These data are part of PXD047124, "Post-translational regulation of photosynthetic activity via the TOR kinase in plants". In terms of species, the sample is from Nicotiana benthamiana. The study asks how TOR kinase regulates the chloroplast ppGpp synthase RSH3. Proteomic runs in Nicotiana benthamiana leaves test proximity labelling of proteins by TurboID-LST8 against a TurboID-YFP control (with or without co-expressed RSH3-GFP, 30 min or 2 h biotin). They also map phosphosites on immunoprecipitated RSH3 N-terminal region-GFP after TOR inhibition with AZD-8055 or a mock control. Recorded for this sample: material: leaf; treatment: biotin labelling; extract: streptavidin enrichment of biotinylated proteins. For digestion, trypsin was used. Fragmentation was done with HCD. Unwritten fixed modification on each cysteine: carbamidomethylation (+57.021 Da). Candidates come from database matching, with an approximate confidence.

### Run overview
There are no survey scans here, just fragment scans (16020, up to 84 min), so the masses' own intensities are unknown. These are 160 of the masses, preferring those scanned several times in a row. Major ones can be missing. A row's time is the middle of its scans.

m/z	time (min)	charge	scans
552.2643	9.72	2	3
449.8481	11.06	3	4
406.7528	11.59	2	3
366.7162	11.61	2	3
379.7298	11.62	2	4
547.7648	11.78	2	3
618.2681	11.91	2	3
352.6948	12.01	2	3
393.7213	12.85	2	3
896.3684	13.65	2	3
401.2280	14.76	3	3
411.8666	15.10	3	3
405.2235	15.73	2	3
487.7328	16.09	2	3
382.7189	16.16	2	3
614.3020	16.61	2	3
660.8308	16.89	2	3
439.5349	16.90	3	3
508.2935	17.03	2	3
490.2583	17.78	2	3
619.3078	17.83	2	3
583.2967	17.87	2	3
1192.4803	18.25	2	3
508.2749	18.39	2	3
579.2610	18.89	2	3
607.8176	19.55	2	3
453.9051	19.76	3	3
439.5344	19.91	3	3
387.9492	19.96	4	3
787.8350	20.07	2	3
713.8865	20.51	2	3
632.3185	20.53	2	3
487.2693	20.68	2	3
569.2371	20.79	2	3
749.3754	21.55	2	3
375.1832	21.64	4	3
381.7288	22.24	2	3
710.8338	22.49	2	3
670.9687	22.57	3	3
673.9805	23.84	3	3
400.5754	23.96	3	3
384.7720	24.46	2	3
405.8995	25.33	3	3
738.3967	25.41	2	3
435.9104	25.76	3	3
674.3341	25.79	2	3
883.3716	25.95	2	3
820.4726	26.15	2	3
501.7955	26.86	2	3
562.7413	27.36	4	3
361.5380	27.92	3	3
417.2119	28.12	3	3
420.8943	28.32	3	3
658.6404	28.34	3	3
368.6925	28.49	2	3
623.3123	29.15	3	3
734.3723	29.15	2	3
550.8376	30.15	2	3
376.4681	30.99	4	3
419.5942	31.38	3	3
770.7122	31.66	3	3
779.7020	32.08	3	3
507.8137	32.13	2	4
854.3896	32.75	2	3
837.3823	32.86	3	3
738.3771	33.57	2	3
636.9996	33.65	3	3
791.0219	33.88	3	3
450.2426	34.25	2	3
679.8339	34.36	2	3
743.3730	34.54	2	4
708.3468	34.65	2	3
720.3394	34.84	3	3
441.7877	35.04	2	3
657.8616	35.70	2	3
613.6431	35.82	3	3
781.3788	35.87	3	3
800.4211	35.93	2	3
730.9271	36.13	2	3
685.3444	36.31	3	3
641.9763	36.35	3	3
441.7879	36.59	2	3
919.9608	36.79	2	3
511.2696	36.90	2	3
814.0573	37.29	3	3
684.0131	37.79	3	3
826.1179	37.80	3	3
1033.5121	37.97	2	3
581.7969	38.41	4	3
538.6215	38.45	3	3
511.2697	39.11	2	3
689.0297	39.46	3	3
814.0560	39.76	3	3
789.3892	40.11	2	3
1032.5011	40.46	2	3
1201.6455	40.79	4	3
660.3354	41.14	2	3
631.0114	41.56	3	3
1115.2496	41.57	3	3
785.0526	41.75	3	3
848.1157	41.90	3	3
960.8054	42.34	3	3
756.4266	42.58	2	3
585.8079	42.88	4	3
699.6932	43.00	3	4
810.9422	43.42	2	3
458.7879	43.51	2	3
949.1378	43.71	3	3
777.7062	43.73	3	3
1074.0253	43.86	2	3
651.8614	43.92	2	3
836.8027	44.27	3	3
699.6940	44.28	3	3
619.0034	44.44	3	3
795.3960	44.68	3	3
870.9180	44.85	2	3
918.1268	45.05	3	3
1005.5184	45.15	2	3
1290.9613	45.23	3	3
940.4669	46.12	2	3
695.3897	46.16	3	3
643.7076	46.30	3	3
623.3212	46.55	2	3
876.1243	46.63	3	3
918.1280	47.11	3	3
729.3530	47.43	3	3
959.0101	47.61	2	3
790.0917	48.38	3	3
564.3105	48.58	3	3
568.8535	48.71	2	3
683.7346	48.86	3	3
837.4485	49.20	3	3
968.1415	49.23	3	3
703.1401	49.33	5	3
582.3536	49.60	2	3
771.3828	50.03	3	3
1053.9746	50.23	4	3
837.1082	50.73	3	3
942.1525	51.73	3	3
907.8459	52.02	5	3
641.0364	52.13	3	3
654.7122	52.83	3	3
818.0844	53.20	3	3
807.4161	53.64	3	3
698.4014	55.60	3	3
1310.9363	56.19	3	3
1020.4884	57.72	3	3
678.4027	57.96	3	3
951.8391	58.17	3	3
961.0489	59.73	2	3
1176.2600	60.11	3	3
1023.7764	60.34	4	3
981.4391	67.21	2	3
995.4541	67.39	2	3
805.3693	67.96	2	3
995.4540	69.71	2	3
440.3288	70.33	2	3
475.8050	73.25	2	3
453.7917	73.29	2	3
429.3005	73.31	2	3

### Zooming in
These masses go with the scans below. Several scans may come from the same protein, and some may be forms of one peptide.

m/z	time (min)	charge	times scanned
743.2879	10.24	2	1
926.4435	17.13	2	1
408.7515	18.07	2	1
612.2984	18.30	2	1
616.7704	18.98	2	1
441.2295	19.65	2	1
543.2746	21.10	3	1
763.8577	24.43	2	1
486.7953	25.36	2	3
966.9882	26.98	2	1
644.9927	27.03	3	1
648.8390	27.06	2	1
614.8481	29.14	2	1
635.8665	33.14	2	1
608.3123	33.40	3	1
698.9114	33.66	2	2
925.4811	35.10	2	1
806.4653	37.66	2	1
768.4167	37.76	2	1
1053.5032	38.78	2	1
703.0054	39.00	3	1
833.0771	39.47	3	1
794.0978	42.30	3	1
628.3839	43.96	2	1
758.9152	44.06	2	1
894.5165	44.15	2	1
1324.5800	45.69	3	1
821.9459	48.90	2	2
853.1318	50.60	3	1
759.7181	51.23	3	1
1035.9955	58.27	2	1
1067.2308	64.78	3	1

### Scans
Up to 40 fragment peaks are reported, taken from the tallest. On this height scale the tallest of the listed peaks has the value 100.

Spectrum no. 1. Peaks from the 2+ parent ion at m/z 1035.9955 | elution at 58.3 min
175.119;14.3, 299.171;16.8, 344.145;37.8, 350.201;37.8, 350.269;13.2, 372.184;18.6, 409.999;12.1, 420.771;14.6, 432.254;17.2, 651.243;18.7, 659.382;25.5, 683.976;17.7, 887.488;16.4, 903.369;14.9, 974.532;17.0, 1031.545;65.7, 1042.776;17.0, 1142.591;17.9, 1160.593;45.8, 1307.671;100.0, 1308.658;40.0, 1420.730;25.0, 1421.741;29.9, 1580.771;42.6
Suggested sequence: DDIFCLFEGSLDNLGSLR
Chance of being right: 0.99
Fragment matches: y1 (175.119) | b3 (344.145) | NLGS internal (372.184) | y4 (432.254) | b5 (651.243) | y6 (659.382) | y8 (887.488) | y9 (974.532) | y10 (1031.545) | y11-H2O (1142.591) | y11 (1160.593) | y12 (1307.671) | y13 (1420.730) | y13 M+1 (1421.741) | y14 (1580.771)

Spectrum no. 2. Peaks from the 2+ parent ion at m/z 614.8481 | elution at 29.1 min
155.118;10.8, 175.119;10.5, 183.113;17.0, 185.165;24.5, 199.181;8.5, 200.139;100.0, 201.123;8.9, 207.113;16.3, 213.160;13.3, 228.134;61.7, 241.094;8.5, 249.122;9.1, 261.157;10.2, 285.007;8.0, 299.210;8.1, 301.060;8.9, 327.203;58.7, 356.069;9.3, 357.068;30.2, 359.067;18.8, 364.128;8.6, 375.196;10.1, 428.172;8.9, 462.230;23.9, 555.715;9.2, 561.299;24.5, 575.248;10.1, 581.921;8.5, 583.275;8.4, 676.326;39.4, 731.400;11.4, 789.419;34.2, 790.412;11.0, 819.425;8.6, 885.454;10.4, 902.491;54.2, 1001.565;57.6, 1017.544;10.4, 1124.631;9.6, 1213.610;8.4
Suggested sequence: NLVLLDVSNNK
Chance of being right: 0.99
Fragment matches: LV-CO internal (185.165) | a2 (200.139) | LV internal (213.160) | b2 (228.134) | y2 (261.157) | a3 (299.210) | b3 (327.203) | y3 (375.196) | y4 (462.230) | y5 (561.299) | y6 (676.326) | y7 (789.419) | y8 (902.491) | y9 (1001.565)

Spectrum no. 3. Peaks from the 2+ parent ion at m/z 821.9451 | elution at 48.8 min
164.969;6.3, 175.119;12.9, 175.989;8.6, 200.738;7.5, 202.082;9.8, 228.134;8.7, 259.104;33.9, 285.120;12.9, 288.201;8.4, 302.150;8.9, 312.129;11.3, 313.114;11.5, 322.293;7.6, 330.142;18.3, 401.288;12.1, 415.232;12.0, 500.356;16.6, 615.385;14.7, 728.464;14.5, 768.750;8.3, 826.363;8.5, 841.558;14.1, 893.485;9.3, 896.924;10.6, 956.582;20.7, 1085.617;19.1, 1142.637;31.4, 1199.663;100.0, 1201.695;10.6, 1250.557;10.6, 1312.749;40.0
Suggested sequence: SNGALGGEDLIDVLLR via the M+1 peak
Chance of being right: 0.99
Fragment matches: y1 (175.119) | b2 (202.082) | LGG internal (228.134) | b3 (259.104) | y2 (288.201) | b4-H2O (312.129) | b4-NH3 (313.114) | b4 (330.142) | y3 (401.288) | y4 (500.356) | y5 (615.385) | y6 (728.464) | y7 (841.558) | y8 (956.582) | y9 (1085.617) | y10 (1142.637) | y11 (1199.663) | y12 (1312.749)

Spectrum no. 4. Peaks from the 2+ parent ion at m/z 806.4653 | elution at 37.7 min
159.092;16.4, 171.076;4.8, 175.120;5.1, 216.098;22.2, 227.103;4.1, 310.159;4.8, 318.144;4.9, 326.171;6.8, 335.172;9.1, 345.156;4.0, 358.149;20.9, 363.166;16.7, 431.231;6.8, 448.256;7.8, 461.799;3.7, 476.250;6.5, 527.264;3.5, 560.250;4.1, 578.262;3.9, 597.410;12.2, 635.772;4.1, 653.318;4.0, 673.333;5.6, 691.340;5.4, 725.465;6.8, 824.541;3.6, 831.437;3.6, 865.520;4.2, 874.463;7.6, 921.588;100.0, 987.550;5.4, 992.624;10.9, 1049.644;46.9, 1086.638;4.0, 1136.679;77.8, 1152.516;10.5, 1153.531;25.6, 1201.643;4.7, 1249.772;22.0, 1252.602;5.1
Suggested sequence: SGAFLSGAPVQPVILR
Chance of being right: 0.99
Fragment matches: y1 (175.120) | b3 (216.098) | a4 (335.172) | b4-H2O (345.156) | b4 (363.166) | a5 (448.256) | b5 (476.250) | y5 (597.410) | b8-H2O (673.333) | b8 (691.340) | y6 (725.465) | y7 (824.541) | y8 (921.588) | y9 (992.624) | y10 (1049.644) | y11 (1136.679) | y12 (1249.772)

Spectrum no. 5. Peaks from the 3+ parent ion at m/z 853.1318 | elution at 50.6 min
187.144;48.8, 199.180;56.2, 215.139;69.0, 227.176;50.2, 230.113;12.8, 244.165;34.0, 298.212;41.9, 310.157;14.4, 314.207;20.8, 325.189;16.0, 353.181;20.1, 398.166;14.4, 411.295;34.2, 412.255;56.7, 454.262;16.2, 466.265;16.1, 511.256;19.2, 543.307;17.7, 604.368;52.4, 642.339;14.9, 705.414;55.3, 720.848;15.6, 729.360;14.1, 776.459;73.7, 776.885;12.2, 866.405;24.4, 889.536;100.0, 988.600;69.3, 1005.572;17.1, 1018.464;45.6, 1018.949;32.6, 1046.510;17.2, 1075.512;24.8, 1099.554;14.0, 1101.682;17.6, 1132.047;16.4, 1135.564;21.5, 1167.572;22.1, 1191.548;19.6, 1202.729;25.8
Suggested sequence: TLVSAAGESFTYQTLVIATGSTVLK
Chance of being right: 0.90
Fragment matches: a2 (187.144) | b2 (215.139) | QT internal (230.113) | b3 (314.207) | b5-H2O (454.262) | b6 (543.307) | y6 (604.368) | y7 (705.414) | y8 (776.459) | y9 (889.536) | y10 (988.600) | b11-H2O (1046.510) | y11 (1101.682) | y12 (1202.729)

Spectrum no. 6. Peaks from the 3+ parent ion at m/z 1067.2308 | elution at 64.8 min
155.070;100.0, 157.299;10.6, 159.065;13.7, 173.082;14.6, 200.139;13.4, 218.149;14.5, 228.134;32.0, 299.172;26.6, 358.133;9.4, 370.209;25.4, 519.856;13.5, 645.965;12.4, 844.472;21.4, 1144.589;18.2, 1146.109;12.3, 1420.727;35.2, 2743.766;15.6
Suggested sequence: NIAAPLDPAAFADAVVQIYLDNAGDLELVAK via the M+2 peak
Chance of being right: 0.60
Fragment matches: a2 (200.139) | y2 (218.149) | b2 (228.134) | b3 (299.172) | DNAG internal (358.133) | b4 (370.209) | y8 (844.472) | y11 (1144.589) | y13 (1420.727)

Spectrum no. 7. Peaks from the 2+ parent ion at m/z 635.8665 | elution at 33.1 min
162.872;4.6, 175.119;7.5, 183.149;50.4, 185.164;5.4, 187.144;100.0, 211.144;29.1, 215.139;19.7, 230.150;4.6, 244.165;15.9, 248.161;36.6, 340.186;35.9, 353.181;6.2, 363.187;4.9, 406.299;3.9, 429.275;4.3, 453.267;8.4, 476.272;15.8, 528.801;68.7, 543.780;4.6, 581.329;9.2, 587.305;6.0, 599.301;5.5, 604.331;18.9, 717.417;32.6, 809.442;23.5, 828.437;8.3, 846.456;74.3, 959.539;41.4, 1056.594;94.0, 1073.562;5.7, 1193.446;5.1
Suggested sequence: TLPLEIQLDTK
Chance of being right: 0.99
Fragment matches: LP-CO internal (183.149) | a2 (187.144) | LP internal (211.144) | b2 (215.139) | y2-H2O (230.150) | y2 (248.161) | PLE internal (340.186) | y3 (363.187) | y4 (476.272) | y9^2 (528.801) | PLEIQ internal (581.329) | y5-NH3 (587.305) | y5 (604.331) | y6 (717.417) | y7 (846.456) | y8 (959.539) | y9 (1056.594)

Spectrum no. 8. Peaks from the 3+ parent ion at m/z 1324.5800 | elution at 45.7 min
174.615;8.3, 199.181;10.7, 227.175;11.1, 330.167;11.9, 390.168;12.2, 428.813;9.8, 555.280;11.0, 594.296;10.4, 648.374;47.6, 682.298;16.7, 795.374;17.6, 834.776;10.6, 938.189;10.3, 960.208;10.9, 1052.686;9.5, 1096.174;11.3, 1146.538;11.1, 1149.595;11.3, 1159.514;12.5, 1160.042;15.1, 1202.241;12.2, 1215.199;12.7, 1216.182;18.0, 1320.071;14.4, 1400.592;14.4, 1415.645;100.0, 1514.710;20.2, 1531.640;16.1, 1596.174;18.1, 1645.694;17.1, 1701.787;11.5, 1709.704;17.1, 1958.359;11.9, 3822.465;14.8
Suggested sequence: LITPEGAVEFDCPDDVYILDQ[Deamidated]AEEM[Oxidation]GHDLPYSCR
Chance of being right: 0.35
Fragment matches: a2 (199.181) | b2 (227.175) | y5 (682.298) | y6 (795.374) | y23^2 (1400.592) | b27^2 (1531.640) | y26^2 (1596.174) | b29^2 (1645.694) | y14 (1709.704)

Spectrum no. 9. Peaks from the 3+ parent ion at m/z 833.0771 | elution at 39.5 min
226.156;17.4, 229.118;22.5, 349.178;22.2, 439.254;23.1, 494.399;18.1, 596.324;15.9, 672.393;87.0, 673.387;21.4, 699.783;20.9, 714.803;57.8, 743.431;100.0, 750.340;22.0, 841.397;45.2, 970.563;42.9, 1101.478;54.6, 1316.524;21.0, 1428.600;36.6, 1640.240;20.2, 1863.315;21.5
Suggested sequence: IGTDAHLYDDPDDVNIAPLLDSK
Chance of being right: 0.90
Fragment matches: LD internal (229.118) | y3 (349.178) | PLLD internal (439.254) | y6 (672.393) | b13^2 (714.803) | y7 (743.431) | y9 (970.563) | b10 (1101.478) | b13 (1428.600)

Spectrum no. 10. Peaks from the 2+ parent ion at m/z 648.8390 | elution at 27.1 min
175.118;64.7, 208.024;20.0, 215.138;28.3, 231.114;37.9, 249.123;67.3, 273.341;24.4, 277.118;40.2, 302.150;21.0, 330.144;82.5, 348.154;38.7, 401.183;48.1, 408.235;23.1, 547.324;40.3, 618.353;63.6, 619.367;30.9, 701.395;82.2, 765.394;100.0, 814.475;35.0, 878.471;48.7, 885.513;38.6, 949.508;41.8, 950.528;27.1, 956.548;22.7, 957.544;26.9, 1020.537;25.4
Suggested sequence: EFAAIM[Oxidation]ATGTLR
Chance of being right: 0.90
Fragment matches: y1 (175.118) | TL internal (215.138) | a2 (249.123) | b2 (277.118) | b3-H2O (330.144) | b3 (348.154) | b4-H2O (401.183) | y5 (547.324) | y6 (618.353) | y7-CH4SO (701.395) | y7 (765.394) | y8-CH4SO (814.475) | y8 (878.471) | y9-CH4SO (885.513) | y9 (949.508) | y10-CH4SO (956.548) | y10-CH4SO M+1 (957.544) | y10 (1020.537)

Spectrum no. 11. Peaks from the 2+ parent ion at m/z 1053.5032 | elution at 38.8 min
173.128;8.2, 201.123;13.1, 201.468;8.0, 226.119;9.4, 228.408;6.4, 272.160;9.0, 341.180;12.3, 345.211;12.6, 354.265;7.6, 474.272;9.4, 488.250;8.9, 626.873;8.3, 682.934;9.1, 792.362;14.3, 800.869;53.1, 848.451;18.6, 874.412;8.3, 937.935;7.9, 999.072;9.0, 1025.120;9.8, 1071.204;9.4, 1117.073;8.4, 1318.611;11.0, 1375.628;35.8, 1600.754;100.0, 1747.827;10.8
Suggested sequence: SLASFPQGCFYSTSVGELR
Chance of being right: 0.90
Fragment matches: a2 (173.128) | b2 (201.123) | PQ internal (226.119) | b3 (272.160) | b4-H2O (341.180) | y4 (474.272) | b5-H2O (488.250) | y14-NH3^2 (792.362) | y14^2 (800.869) | y8 (848.451) | y15^2 (874.412) | y11 (1318.611) | y12 (1375.628) | y14 (1600.754) | y15 (1747.827)

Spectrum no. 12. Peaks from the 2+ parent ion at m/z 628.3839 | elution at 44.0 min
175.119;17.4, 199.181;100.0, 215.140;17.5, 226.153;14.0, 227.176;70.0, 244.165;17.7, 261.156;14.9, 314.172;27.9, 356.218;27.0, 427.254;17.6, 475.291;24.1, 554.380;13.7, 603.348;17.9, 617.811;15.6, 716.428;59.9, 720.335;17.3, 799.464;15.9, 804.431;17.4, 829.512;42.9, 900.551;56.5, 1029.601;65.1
Suggested sequence: LLEAIIQTLGGK
Chance of being right: 0.99
Fragment matches: a2 (199.181) | TL internal (215.140) | b2 (227.176) | y3 (261.156) | LEA internal (314.172) | b3 (356.218) | b4 (427.254) | y5 (475.291) | y6 (603.348) | y7 (716.428) | y8 (829.512) | y9 (900.551) | y10 (1029.601)

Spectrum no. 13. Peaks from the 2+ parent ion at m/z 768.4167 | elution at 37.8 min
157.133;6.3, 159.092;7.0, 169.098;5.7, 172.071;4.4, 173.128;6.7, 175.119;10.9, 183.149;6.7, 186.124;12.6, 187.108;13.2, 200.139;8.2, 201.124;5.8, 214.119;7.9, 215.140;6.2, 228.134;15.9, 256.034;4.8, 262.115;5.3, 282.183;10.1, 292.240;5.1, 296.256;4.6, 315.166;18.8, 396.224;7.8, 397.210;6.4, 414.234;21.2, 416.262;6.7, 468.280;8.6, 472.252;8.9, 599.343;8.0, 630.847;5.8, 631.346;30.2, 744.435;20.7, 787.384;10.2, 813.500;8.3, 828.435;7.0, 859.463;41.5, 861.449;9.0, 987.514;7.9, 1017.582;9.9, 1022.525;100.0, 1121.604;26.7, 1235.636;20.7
Suggested sequence: VSLNVYDLSQGLAR via the M+1 peak
Chance of being right: 0.99
Fragment matches: b2-H2O (169.098) | SL-CO internal (173.128) | y1 (175.119) | NV-CO internal (186.124) | b2 (187.108) | LN-CO internal (200.139) | SL internal (201.124) | NV internal (214.119) | LN internal (228.134) | b3-H2O (282.183) | SLN internal (315.166) | b4-H2O (396.224) | b4-NH3 (397.210) | b4 (414.234) | y4 (416.262) | y6 (631.346) | y7 (744.435) | y8 (859.463) | y9 (1022.525) | y10 (1121.604) | y11 (1235.636)

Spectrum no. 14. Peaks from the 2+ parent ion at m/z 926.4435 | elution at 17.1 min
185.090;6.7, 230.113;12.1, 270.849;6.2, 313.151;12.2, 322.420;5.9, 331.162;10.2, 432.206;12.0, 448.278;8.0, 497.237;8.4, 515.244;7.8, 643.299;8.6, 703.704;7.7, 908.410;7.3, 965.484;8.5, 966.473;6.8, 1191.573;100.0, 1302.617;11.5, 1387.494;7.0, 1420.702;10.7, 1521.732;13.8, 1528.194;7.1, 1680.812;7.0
Suggested sequence: TTQTTQPESVDESSLTK
Chance of being right: 0.90
Fragment matches: b2-H2O (185.090) | TQ internal (230.113) | b3-H2O (313.151) | b3 (331.162) | b4 (432.206) | y4 (448.278) | b5-H2O (515.244) | b6-H2O (643.299) | y9 (965.484) | y11 (1191.573) | y12-NH3 (1302.617) | y13 (1420.702) | y14 (1521.732)

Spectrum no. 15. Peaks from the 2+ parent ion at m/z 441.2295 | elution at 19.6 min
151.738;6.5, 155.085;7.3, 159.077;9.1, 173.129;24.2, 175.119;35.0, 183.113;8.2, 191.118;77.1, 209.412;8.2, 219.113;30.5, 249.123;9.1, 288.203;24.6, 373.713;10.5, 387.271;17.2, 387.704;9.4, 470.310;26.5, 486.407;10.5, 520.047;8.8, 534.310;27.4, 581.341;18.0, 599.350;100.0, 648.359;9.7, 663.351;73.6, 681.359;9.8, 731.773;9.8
Suggested sequence: AFEM[Oxidation]VIR
Chance of being right: 0.99
Fragment matches: y1 (175.119) | a2 (191.118) | b2 (219.113) | y2 (288.203) | y3 (387.271) | y4-CH4SO (470.310) | y4 (534.310) | y5-CH4SO (599.350) | y5 (663.351)

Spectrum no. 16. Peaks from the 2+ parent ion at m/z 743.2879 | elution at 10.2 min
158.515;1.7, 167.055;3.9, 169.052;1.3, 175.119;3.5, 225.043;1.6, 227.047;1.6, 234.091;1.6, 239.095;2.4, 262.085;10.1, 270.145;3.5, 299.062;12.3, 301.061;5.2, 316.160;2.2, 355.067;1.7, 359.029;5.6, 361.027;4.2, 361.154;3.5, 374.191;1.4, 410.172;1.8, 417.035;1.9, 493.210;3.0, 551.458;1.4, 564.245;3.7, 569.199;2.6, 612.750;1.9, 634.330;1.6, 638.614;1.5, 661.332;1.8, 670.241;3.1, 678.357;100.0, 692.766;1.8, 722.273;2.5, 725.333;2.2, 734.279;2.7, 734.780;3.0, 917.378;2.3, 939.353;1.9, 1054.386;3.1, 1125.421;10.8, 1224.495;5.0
Suggested sequence: unidentified

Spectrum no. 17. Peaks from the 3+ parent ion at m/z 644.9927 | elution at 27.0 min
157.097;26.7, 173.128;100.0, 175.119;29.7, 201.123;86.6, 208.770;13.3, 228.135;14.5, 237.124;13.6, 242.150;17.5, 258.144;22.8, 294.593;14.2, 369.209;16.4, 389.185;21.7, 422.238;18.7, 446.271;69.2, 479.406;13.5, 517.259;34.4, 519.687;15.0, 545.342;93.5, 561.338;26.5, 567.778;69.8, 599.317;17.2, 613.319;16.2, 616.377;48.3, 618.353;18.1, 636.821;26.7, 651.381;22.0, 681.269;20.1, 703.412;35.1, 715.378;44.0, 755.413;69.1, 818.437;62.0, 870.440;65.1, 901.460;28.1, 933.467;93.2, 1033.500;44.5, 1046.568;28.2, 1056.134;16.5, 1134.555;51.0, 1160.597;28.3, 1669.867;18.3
Suggested sequence: TVVSNSGQNLDDSAVSALR
Chance of being right: 0.99
Fragment matches: a2 (173.128) | y1 (175.119) | b2 (201.123) | NL internal (228.135) | SAV internal (258.144) | b4-H2O (369.209) | y4 (446.271) | y5 (545.342) | y6 (616.377) | y7 (703.412) | y8 (818.437) | y9 (933.467) | y11 (1160.597)

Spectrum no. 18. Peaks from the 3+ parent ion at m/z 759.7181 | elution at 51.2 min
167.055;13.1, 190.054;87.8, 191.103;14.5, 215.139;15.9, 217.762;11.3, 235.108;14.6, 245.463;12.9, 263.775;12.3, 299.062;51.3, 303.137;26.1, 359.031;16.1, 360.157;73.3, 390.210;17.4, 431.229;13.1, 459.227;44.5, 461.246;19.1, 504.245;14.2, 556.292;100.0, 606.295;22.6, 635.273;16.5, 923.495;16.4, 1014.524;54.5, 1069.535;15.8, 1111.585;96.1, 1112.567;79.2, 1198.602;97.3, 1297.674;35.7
Suggested sequence: [Acetyl]-M[Oxidation]LGVFSSSIVSPPDELVAAGSR
Chance of being right: 0.99
Fragment matches: b1 (190.054) | FS internal (235.108) | b2 (303.137) | b3 (360.157) | y4 (390.210) | a4 (431.229) | b4 (459.227) | y5 (461.246) | y11^2 (556.292) | b5 (606.295) | y10 (1014.524) | y11 (1111.585) | y12 (1198.602) | y13 (1297.674)

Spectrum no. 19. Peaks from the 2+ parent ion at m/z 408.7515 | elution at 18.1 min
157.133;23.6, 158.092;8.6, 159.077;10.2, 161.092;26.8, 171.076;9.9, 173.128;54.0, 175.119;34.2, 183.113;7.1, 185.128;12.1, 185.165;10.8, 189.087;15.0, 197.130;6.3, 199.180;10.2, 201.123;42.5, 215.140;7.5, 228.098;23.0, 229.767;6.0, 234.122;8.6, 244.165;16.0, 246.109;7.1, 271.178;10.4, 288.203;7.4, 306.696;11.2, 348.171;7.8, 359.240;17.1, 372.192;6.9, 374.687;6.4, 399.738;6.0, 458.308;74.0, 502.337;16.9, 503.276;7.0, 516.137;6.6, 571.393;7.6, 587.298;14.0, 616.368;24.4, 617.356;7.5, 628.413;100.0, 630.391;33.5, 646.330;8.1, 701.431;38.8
Suggested sequence: STGIVALR
Chance of being right: 0.99
Fragment matches: AL-CO internal (157.133) | y1-NH3 (158.092) | TG internal (159.077) | a2 (161.092) | b2-H2O (171.076) | y1 (175.119) | AL internal (185.128) | b2 (189.087) | b3-H2O (228.098) | b3 (246.109) | y2-NH3 (271.178) | y2 (288.203) | y3 (359.240) | y4 (458.308) | y5 (571.393) | y6 (628.413)

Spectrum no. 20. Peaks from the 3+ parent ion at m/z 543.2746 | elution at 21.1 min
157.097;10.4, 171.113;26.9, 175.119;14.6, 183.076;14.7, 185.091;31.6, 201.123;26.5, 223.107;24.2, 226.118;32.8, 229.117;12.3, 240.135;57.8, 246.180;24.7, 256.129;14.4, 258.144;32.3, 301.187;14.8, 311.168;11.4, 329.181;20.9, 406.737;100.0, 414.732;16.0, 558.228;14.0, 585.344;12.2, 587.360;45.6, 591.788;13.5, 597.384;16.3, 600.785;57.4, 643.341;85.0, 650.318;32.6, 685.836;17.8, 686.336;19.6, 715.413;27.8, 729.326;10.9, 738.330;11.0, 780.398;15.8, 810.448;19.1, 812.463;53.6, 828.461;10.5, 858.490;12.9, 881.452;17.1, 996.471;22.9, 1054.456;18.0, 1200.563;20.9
Suggested sequence: GTVAVGFDTHPNGEVK
Chance of being right: 0.99
Fragment matches: VG internal (157.097) | VA internal (171.113) | TV internal (201.123) | EV internal (229.117) | b3-H2O (240.135) | y2 (246.180) | b3 (258.144) | a4 (301.187) | b4-H2O (311.168) | b4 (329.181) | y11^2 (600.785) | y6 (643.341) | y12^2 (650.318) | y13^2 (685.836) | y13^2 M+1 (686.336) | y7 (780.398) | y8 (881.452) | y9 (996.471) | y11 (1200.563)

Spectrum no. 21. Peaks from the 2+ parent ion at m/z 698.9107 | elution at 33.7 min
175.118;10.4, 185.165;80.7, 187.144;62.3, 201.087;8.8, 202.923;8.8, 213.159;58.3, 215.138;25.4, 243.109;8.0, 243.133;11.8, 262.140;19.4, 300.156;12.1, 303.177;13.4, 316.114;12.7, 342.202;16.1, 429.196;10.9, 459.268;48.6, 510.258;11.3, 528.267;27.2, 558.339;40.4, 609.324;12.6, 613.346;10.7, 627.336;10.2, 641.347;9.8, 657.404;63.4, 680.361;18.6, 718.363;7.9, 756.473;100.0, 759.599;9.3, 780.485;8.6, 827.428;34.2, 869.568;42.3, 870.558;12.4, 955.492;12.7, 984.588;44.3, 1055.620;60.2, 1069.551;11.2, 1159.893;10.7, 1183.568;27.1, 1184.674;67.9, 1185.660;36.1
Suggested sequence: VLEADIVVVGVGAR
Chance of being right: 0.99
Fragment matches: y1 (175.118) | a2 (185.165) | EA internal (201.087) | b2 (213.159) | LE-CO internal (215.138) | LE internal (243.133) | ADI internal (300.156) | y3 (303.177) | EAD internal (316.114) | b3 (342.202) | LEAD internal (429.196) | y5 (459.268) | b5-H2O (510.258) | b5 (528.267) | y6 (558.339) | b6 (641.347) | y7 (657.404) | y8 (756.473) | y9 (869.568) | y10 (984.588) | y11 (1055.620) | y12 (1184.674)

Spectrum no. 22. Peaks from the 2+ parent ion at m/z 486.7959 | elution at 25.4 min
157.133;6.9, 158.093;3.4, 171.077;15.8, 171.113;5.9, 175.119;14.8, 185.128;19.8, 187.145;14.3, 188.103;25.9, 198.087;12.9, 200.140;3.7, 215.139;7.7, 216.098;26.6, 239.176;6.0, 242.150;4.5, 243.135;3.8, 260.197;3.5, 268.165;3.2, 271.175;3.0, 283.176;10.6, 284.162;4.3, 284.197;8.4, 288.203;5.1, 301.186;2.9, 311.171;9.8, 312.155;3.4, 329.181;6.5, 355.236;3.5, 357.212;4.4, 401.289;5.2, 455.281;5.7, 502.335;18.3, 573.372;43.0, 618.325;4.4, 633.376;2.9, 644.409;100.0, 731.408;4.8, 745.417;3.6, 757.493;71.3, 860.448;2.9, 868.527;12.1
Suggested sequence: QSLAATLIR
Chance of being right: 0.75
Fragment matches: LA-CO internal (157.133) | y1-NH3 (158.093) | y1 (175.119) | LA internal (185.128) | TL-CO internal (187.145) | a2 (188.103) | b2-H2O (198.087) | TL internal (215.139) | b2 (216.098) | y2-NH3 (271.175) | y2 (288.203) | a3 (301.186) | b3-H2O (311.171) | b3-NH3 (312.155) | b3 (329.181) | LAAT internal (357.212) | y3 (401.289) | y4 (502.335) | y5 (573.372) | y6 (644.409) | y7 (757.493)

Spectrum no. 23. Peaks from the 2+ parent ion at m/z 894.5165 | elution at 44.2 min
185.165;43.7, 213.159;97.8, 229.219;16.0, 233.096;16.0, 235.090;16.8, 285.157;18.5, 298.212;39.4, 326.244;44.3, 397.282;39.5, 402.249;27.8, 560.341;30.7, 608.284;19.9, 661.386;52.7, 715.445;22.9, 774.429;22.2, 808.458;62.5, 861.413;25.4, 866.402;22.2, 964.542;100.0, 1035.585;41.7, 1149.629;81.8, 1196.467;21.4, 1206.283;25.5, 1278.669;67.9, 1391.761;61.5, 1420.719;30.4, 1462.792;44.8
Suggested sequence: VLLALENAGVFTSGGLVK
Chance of being right: 0.99
Fragment matches: a2 (185.165) | b2 (213.159) | LLA internal (298.212) | b3 (326.244) | b4 (397.282) | y6 (560.341) | y7 (661.386) | y8 (808.458) | y10 (964.542) | y11 (1035.585) | y12 (1149.629) | y13 (1278.669) | y14 (1391.761) | y15 (1462.792)

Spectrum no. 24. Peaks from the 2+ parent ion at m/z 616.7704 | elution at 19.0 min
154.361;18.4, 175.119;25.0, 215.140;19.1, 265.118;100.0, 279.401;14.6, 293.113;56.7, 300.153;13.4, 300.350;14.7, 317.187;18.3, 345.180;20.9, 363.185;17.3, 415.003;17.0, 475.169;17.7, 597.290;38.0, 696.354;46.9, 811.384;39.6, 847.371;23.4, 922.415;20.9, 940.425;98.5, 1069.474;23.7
Suggested sequence: YEEDVSFSEK
Chance of being right: 0.99
Fragment matches: a2 (265.118) | b2 (293.113) | y3-H2O (345.180) | y3 (363.185) | y5 (597.290) | y6 (696.354) | y7 (811.384) | y8-H2O (922.415) | y8 (940.425) | y9 (1069.474)

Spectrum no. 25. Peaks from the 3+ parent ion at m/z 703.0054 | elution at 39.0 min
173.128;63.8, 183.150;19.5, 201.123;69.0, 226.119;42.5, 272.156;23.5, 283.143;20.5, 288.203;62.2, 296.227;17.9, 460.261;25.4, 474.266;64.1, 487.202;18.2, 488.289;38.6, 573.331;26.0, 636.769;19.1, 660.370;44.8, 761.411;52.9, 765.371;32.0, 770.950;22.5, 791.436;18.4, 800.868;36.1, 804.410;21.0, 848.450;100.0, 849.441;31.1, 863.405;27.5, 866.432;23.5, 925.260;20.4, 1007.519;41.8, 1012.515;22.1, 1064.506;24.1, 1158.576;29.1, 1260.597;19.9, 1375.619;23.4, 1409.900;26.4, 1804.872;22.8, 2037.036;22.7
Suggested sequence: SLASFPQGCFYSTSVGELR via the M+1 peak
Chance of being right: 0.99
Fragment matches: a2 (173.128) | b2 (201.123) | PQ internal (226.119) | b3 (272.156) | y2 (288.203) | y4 (474.266) | y5 (573.331) | y6 (660.370) | y7 (761.411) | y14^2 (800.868) | y8 (848.450) | y10 (1158.576) | y12 (1375.619)

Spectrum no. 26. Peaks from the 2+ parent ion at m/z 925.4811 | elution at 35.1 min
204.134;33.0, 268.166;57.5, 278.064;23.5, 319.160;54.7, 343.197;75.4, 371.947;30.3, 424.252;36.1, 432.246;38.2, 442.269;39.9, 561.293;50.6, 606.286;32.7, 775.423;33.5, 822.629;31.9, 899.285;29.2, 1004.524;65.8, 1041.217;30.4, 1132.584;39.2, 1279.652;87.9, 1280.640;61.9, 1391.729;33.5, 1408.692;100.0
Suggested sequence: ATIGVEFQTQTLEIDGK
Chance of being right: 0.99
Fragment matches: y2 (204.134) | b3-H2O (268.166) | y3 (319.160) | b4 (343.197) | b5-H2O (424.252) | y4 (432.246) | b5 (442.269) | y5 (561.293) | y7 (775.423) | y9 (1004.524) | y10 (1132.584) | y11 (1279.652) | y12 (1408.692)

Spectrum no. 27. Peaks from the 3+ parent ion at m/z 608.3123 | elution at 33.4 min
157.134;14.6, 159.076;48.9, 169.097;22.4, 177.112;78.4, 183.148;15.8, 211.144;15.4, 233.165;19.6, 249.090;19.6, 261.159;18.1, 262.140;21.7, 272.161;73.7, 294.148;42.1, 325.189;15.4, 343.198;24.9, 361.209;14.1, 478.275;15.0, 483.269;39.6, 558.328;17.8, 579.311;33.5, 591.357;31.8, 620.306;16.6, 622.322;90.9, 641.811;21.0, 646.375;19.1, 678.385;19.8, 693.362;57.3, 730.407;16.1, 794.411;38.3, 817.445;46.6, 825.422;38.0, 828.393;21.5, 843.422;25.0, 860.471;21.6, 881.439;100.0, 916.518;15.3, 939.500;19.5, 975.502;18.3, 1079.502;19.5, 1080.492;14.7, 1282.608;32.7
Suggested sequence: SALAAAEQTVSTAGSAIM[Oxidation]K
Chance of being right: 0.75
Fragment matches: b2 (159.076) | b3 (272.161) | y2 (294.148) | b4-H2O (325.189) | b4 (343.198) | y4 (478.275) | y6-CH4SO (558.328) | y6 (622.322) | y7 (693.362) | y8-CH4SO (730.407) | y8 (794.411) | y9-CH4SO (817.445) | b9 (843.422) | y9 (881.439)

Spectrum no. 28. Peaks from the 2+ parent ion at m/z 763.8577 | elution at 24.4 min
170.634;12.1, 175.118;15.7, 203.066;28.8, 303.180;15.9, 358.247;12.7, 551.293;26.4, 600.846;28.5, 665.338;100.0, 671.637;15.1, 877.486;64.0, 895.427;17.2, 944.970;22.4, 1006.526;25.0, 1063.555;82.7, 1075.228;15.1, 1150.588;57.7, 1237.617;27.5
Suggested sequence: SDSSSGELVNFTQR
Chance of being right: 0.99
Fragment matches: y1 (175.118) | b2 (203.066) | y2 (303.180) | y4 (551.293) | y5 (665.338) | y7 (877.486) | y8 (1006.526) | y9 (1063.555) | y10 (1150.588) | y11 (1237.617)

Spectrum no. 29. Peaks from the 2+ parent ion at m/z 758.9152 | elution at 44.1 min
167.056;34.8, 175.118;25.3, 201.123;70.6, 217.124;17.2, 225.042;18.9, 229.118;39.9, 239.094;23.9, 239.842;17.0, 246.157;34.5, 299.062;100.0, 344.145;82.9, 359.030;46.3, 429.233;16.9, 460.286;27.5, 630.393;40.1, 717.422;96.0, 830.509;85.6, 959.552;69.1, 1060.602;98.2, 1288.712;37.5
Suggested sequence: DLDLTELSGITIAR
Chance of being right: 0.99
Fragment matches: y1 (175.118) | a2 (201.123) | b2 (229.118) | y2 (246.157) | b3 (344.145) | y4 (460.286) | y6 (630.393) | y7 (717.422) | y8 (830.509) | y9 (959.552) | y10 (1060.602) | y12 (1288.712)

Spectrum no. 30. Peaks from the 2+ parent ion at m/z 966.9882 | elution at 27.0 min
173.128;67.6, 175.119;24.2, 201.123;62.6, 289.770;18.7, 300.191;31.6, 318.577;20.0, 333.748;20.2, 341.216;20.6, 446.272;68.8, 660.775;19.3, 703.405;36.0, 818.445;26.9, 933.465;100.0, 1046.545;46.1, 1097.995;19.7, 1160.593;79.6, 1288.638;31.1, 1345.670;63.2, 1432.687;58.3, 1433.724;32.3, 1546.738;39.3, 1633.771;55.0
The same neutral mass as scan 17, in a different charge state and at about the same time. The peaks in common include that scan's b2, y1, y4, y7, y8, y9 and y11.
Suggested sequence: TVVSNSGQNLDDSAVSALR
Chance of being right: 0.99
Fragment matches: a2 (173.128) | y1 (175.119) | b2 (201.123) | b3 (300.191) | y4 (446.272) | y7 (703.405) | y8 (818.445) | y9 (933.465) | y10 (1046.545) | y11 (1160.593) | y12 (1288.638) | y13 (1345.670) | y14 (1432.687) | y15 (1546.738) | y16 (1633.771)

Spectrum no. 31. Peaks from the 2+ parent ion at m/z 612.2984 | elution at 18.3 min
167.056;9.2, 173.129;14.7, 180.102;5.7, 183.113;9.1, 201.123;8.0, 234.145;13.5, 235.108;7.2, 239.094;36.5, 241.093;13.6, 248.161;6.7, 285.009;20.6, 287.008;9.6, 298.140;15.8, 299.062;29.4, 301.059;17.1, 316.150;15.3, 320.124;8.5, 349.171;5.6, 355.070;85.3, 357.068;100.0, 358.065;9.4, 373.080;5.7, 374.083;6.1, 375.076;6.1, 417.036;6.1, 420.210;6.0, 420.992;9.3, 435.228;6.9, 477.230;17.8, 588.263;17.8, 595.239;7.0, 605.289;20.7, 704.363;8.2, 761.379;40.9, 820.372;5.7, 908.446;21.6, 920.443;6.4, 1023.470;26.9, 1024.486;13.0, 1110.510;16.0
Suggested sequence: LSDFGVQGADSK
Chance of being right: 0.99
Fragment matches: a2 (173.129) | b2-H2O (183.113) | b2 (201.123) | y2 (234.145) | b3-H2O (298.140) | b3 (316.150) | DFG internal (320.124) | y3 (349.171) | y4 (420.210) | y5 (477.230) | y6-NH3 (588.263) | y6 (605.289) | y7 (704.363) | y8 (761.379) | y9 (908.446) | y10 (1023.470) | y11 (1110.510)

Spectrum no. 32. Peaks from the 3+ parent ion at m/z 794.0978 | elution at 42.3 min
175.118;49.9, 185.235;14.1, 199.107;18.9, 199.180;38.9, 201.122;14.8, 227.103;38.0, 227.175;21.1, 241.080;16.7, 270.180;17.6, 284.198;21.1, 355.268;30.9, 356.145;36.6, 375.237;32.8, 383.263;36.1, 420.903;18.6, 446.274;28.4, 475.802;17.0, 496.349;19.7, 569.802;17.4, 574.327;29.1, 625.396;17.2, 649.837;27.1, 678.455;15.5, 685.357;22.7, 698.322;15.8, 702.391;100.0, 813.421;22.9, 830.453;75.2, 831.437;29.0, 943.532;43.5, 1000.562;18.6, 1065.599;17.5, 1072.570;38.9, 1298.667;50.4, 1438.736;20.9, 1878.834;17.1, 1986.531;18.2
Suggested sequence: LLGVILEETNPEELQQQATVR
Chance of being right: 0.99
Fragment matches: y1 (175.118) | PE-CO internal (199.107) | a2 (199.180) | TV internal (201.122) | PE internal (227.103) | b2 (227.175) | LGV internal (270.180) | b3 (284.198) | a4 (355.268) | PEE internal (356.145) | y3 (375.237) | b4 (383.263) | y4 (446.274) | b5 (496.349) | y5 (574.327) | y11^2 (649.837) | y6-NH3 (685.357) | y6 (702.391) | y7-NH3 (813.421) | y7 (830.453) | y8 (943.532) | b10-NH3 (1065.599) | y9 (1072.570) | y11 (1298.667)

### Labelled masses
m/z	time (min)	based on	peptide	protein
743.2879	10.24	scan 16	unassigned	-
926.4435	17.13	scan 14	TTQTTQPESVDESSLTK	Lysophospholipid acyltransferase LPEAT1 isoform X1 (A0A1S4BD45)
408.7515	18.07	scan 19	STGIVALR	Plant intracellular Ras-group-related LRR protein 7-like (A0A1U7XS49)
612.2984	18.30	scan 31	LSDFGVQGADSK	monodehydroascorbate reductase (NADH) (A0A1S3YUT4)
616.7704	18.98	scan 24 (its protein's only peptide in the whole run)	YEEDVSFSEK	Uncharacterized protein LOC107799464 isoform X1 (A0A1S4ANN0) (rests on one peptide)
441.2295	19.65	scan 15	AFEM[Oxidation]VIR	Ras-related protein RABA5c-like (A0A1U7XYP6)
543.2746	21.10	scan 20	GTVAVGFDTHPNGEVK	monodehydroascorbate reductase (NADH) (A0A1S3YUT4)
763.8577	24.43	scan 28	SDSSSGELVNFTQR	CYP71D20
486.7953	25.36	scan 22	QSLAATLIR (uncertain)	-
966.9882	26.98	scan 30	TVVSNSGQNLDDSAVSALR	Protein YLS9 (A0A1U7XGA6)
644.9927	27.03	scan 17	TVVSNSGQNLDDSAVSALR	Protein YLS9 (A0A1U7XGA6)
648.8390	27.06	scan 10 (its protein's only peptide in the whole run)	EFAAIM[Oxidation]ATGTLR	Desumoylating isopeptidase 1 (A0A1U7X6G9) (rests on one peptide)
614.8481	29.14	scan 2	NLVLLDVSNNK	Plant intracellular Ras-group-related LRR protein 7-like (A0A1U7XS49)
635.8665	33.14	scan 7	TLPLEIQLDTK	Protein YLS9 (A0A1U7XGA6)
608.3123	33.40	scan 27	SALAAAEQTVSTAGSAIM[Oxidation]K (uncertain)	-
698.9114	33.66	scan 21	VLEADIVVVGVGAR	monodehydroascorbate reductase (NADH) (A0A1S3YUT4)
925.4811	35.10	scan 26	ATIGVEFQTQTLEIDGK	Ras-related protein RABA5c-like (A0A1U7XYP6)
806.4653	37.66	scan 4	SGAFLSGAPVQPVILR	Lysophospholipid acyltransferase LPEAT1 isoform X1 (A0A1S4BD45)
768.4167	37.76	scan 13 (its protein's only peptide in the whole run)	VSLNVYDLSQGLAR via the M+1 peak	Desumoylating isopeptidase 1 (A0A1U7X6G9) (rests on one peptide)
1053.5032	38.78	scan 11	SLASFPQGCFYSTSVGELR	Stem-specific protein TSJT1 (A0A1U7VTR5)
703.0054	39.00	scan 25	SLASFPQGCFYSTSVGELR via the M+1 peak	Stem-specific protein TSJT1 (A0A1U7VTR5)
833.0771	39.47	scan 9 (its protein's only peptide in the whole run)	IGTDAHLYDDPDDVNIAPLLDSK	AP-3 complex subunit beta (A0A1U7Y9J7) (rests on one peptide)
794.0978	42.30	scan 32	LLGVILEETNPEELQQQATVR	Peroxisome biogenesis protein 22 (A0A1U7W0T7)
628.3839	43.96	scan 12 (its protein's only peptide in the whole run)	LLEAIIQTLGGK	Uncharacterized protein LOC104228746 (A0A1U7WLX7) (rests on one peptide)
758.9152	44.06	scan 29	DLDLTELSGITIAR	CYP71D20
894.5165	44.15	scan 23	VLLALENAGVFTSGGLVK	Peroxisome biogenesis protein 22 (A0A1U7W0T7)
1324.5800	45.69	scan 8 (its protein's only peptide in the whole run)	LITPEGAVEFDCPDDVYILDQ[Deamidated]AEEM[Oxidation]GHDLPYSCR (only a guess)	Ferredoxin (P83526), if the peptide is right (rests on one peptide)
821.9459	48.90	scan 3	SNGALGGEDLIDVLLR via the M+1 peak	CYP71D20
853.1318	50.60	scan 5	TLVSAAGESFTYQTLVIATGSTVLK	monodehydroascorbate reductase (NADH) (A0A1S3YUT4)
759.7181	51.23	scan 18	[Acetyl]-M[Oxidation]LGVFSSSIVSPPDELVAAGSR	Stem-specific protein TSJT1 (A0A1U7VTR5)
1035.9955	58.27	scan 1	DDIFCLFEGSLDNLGSLR	Stem-specific protein TSJT1 (A0A1U7VTR5)
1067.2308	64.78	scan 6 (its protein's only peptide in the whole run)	NIAAPLDPAAFADAVVQIYLDNAGDLELVAK via the M+2 peak (uncertain)	Basic leucine zipper and W2 domain-containing protein 2-like (A0A1U7UMX2), if the peptide is right (rests on one peptide)

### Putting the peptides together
- Scans 1, 11, 18 and 25: 3 peptides of Stem-specific protein TSJT1 (LOC104216878, A0A1U7VTR5, Nicotiana sylvestris). These scans cover residues 1-22, 74-91 and 182-200 of its 237 residues.
- Scans 2 and 19: 2 peptides of Plant intracellular Ras-group-related LRR protein 7-like (LOC104237311, A0A1U7XS49, Nicotiana sylvestris). These scans cover residues 21-28 and 137-147 of its 261 residues.
- Scans 3, 28 and 29: 3 peptides of 5-epiaristolochene 1,3-dihydroxylase (CYP71D20, Q94FM7, Nicotiana tabacum). These scans cover residues 162-175, 262-277 and 475-488 of its 504 residues.
- Scans 4 and 14: 2 peptides of Lysophospholipid acyltransferase LPEAT1 isoform X1 (LOC107807019, A0A1S4BD45, Nicotiana tabacum). These scans cover residues 12-28 and 293-308 of its 405 residues.
- Scans 5, 20, 21 and 31: 4 peptides of monodehydroascorbate reductase (NADH) (LOC107779915, A0A1S3YUT4, Nicotiana tabacum). These scans cover residues 104-140, 225-240 and 249-262 of its 434 residues.
- Scans 7, 17 and 30: 2 peptides of Protein YLS9 (LOC104233741, A0A1U7XGA6, Nicotiana sylvestris). These scans cover residues 168-186 and 194-204 of its 259 residues.
- Scans 10 and 13: 2 peptides of Desumoylating isopeptidase 1 (LOC104233570, A0A1U7X6G9, Nicotiana sylvestris). These scans cover residues 8-21 and 232-243 of its 267 residues.
- Scans 15 and 26: 2 peptides of Ras-related protein RABA5c-like (LOC104238862, A0A1U7XYP6, Nicotiana sylvestris). These scans cover residues 44-60 and 166-172 of its 218 residues.
- Scans 23 and 32: 2 peptides of Peroxisome biogenesis protein 22 (LOC104219293, A0A1U7W0T7, Nicotiana sylvestris). These scans cover residues 129-149 and 180-197 of its 267 residues.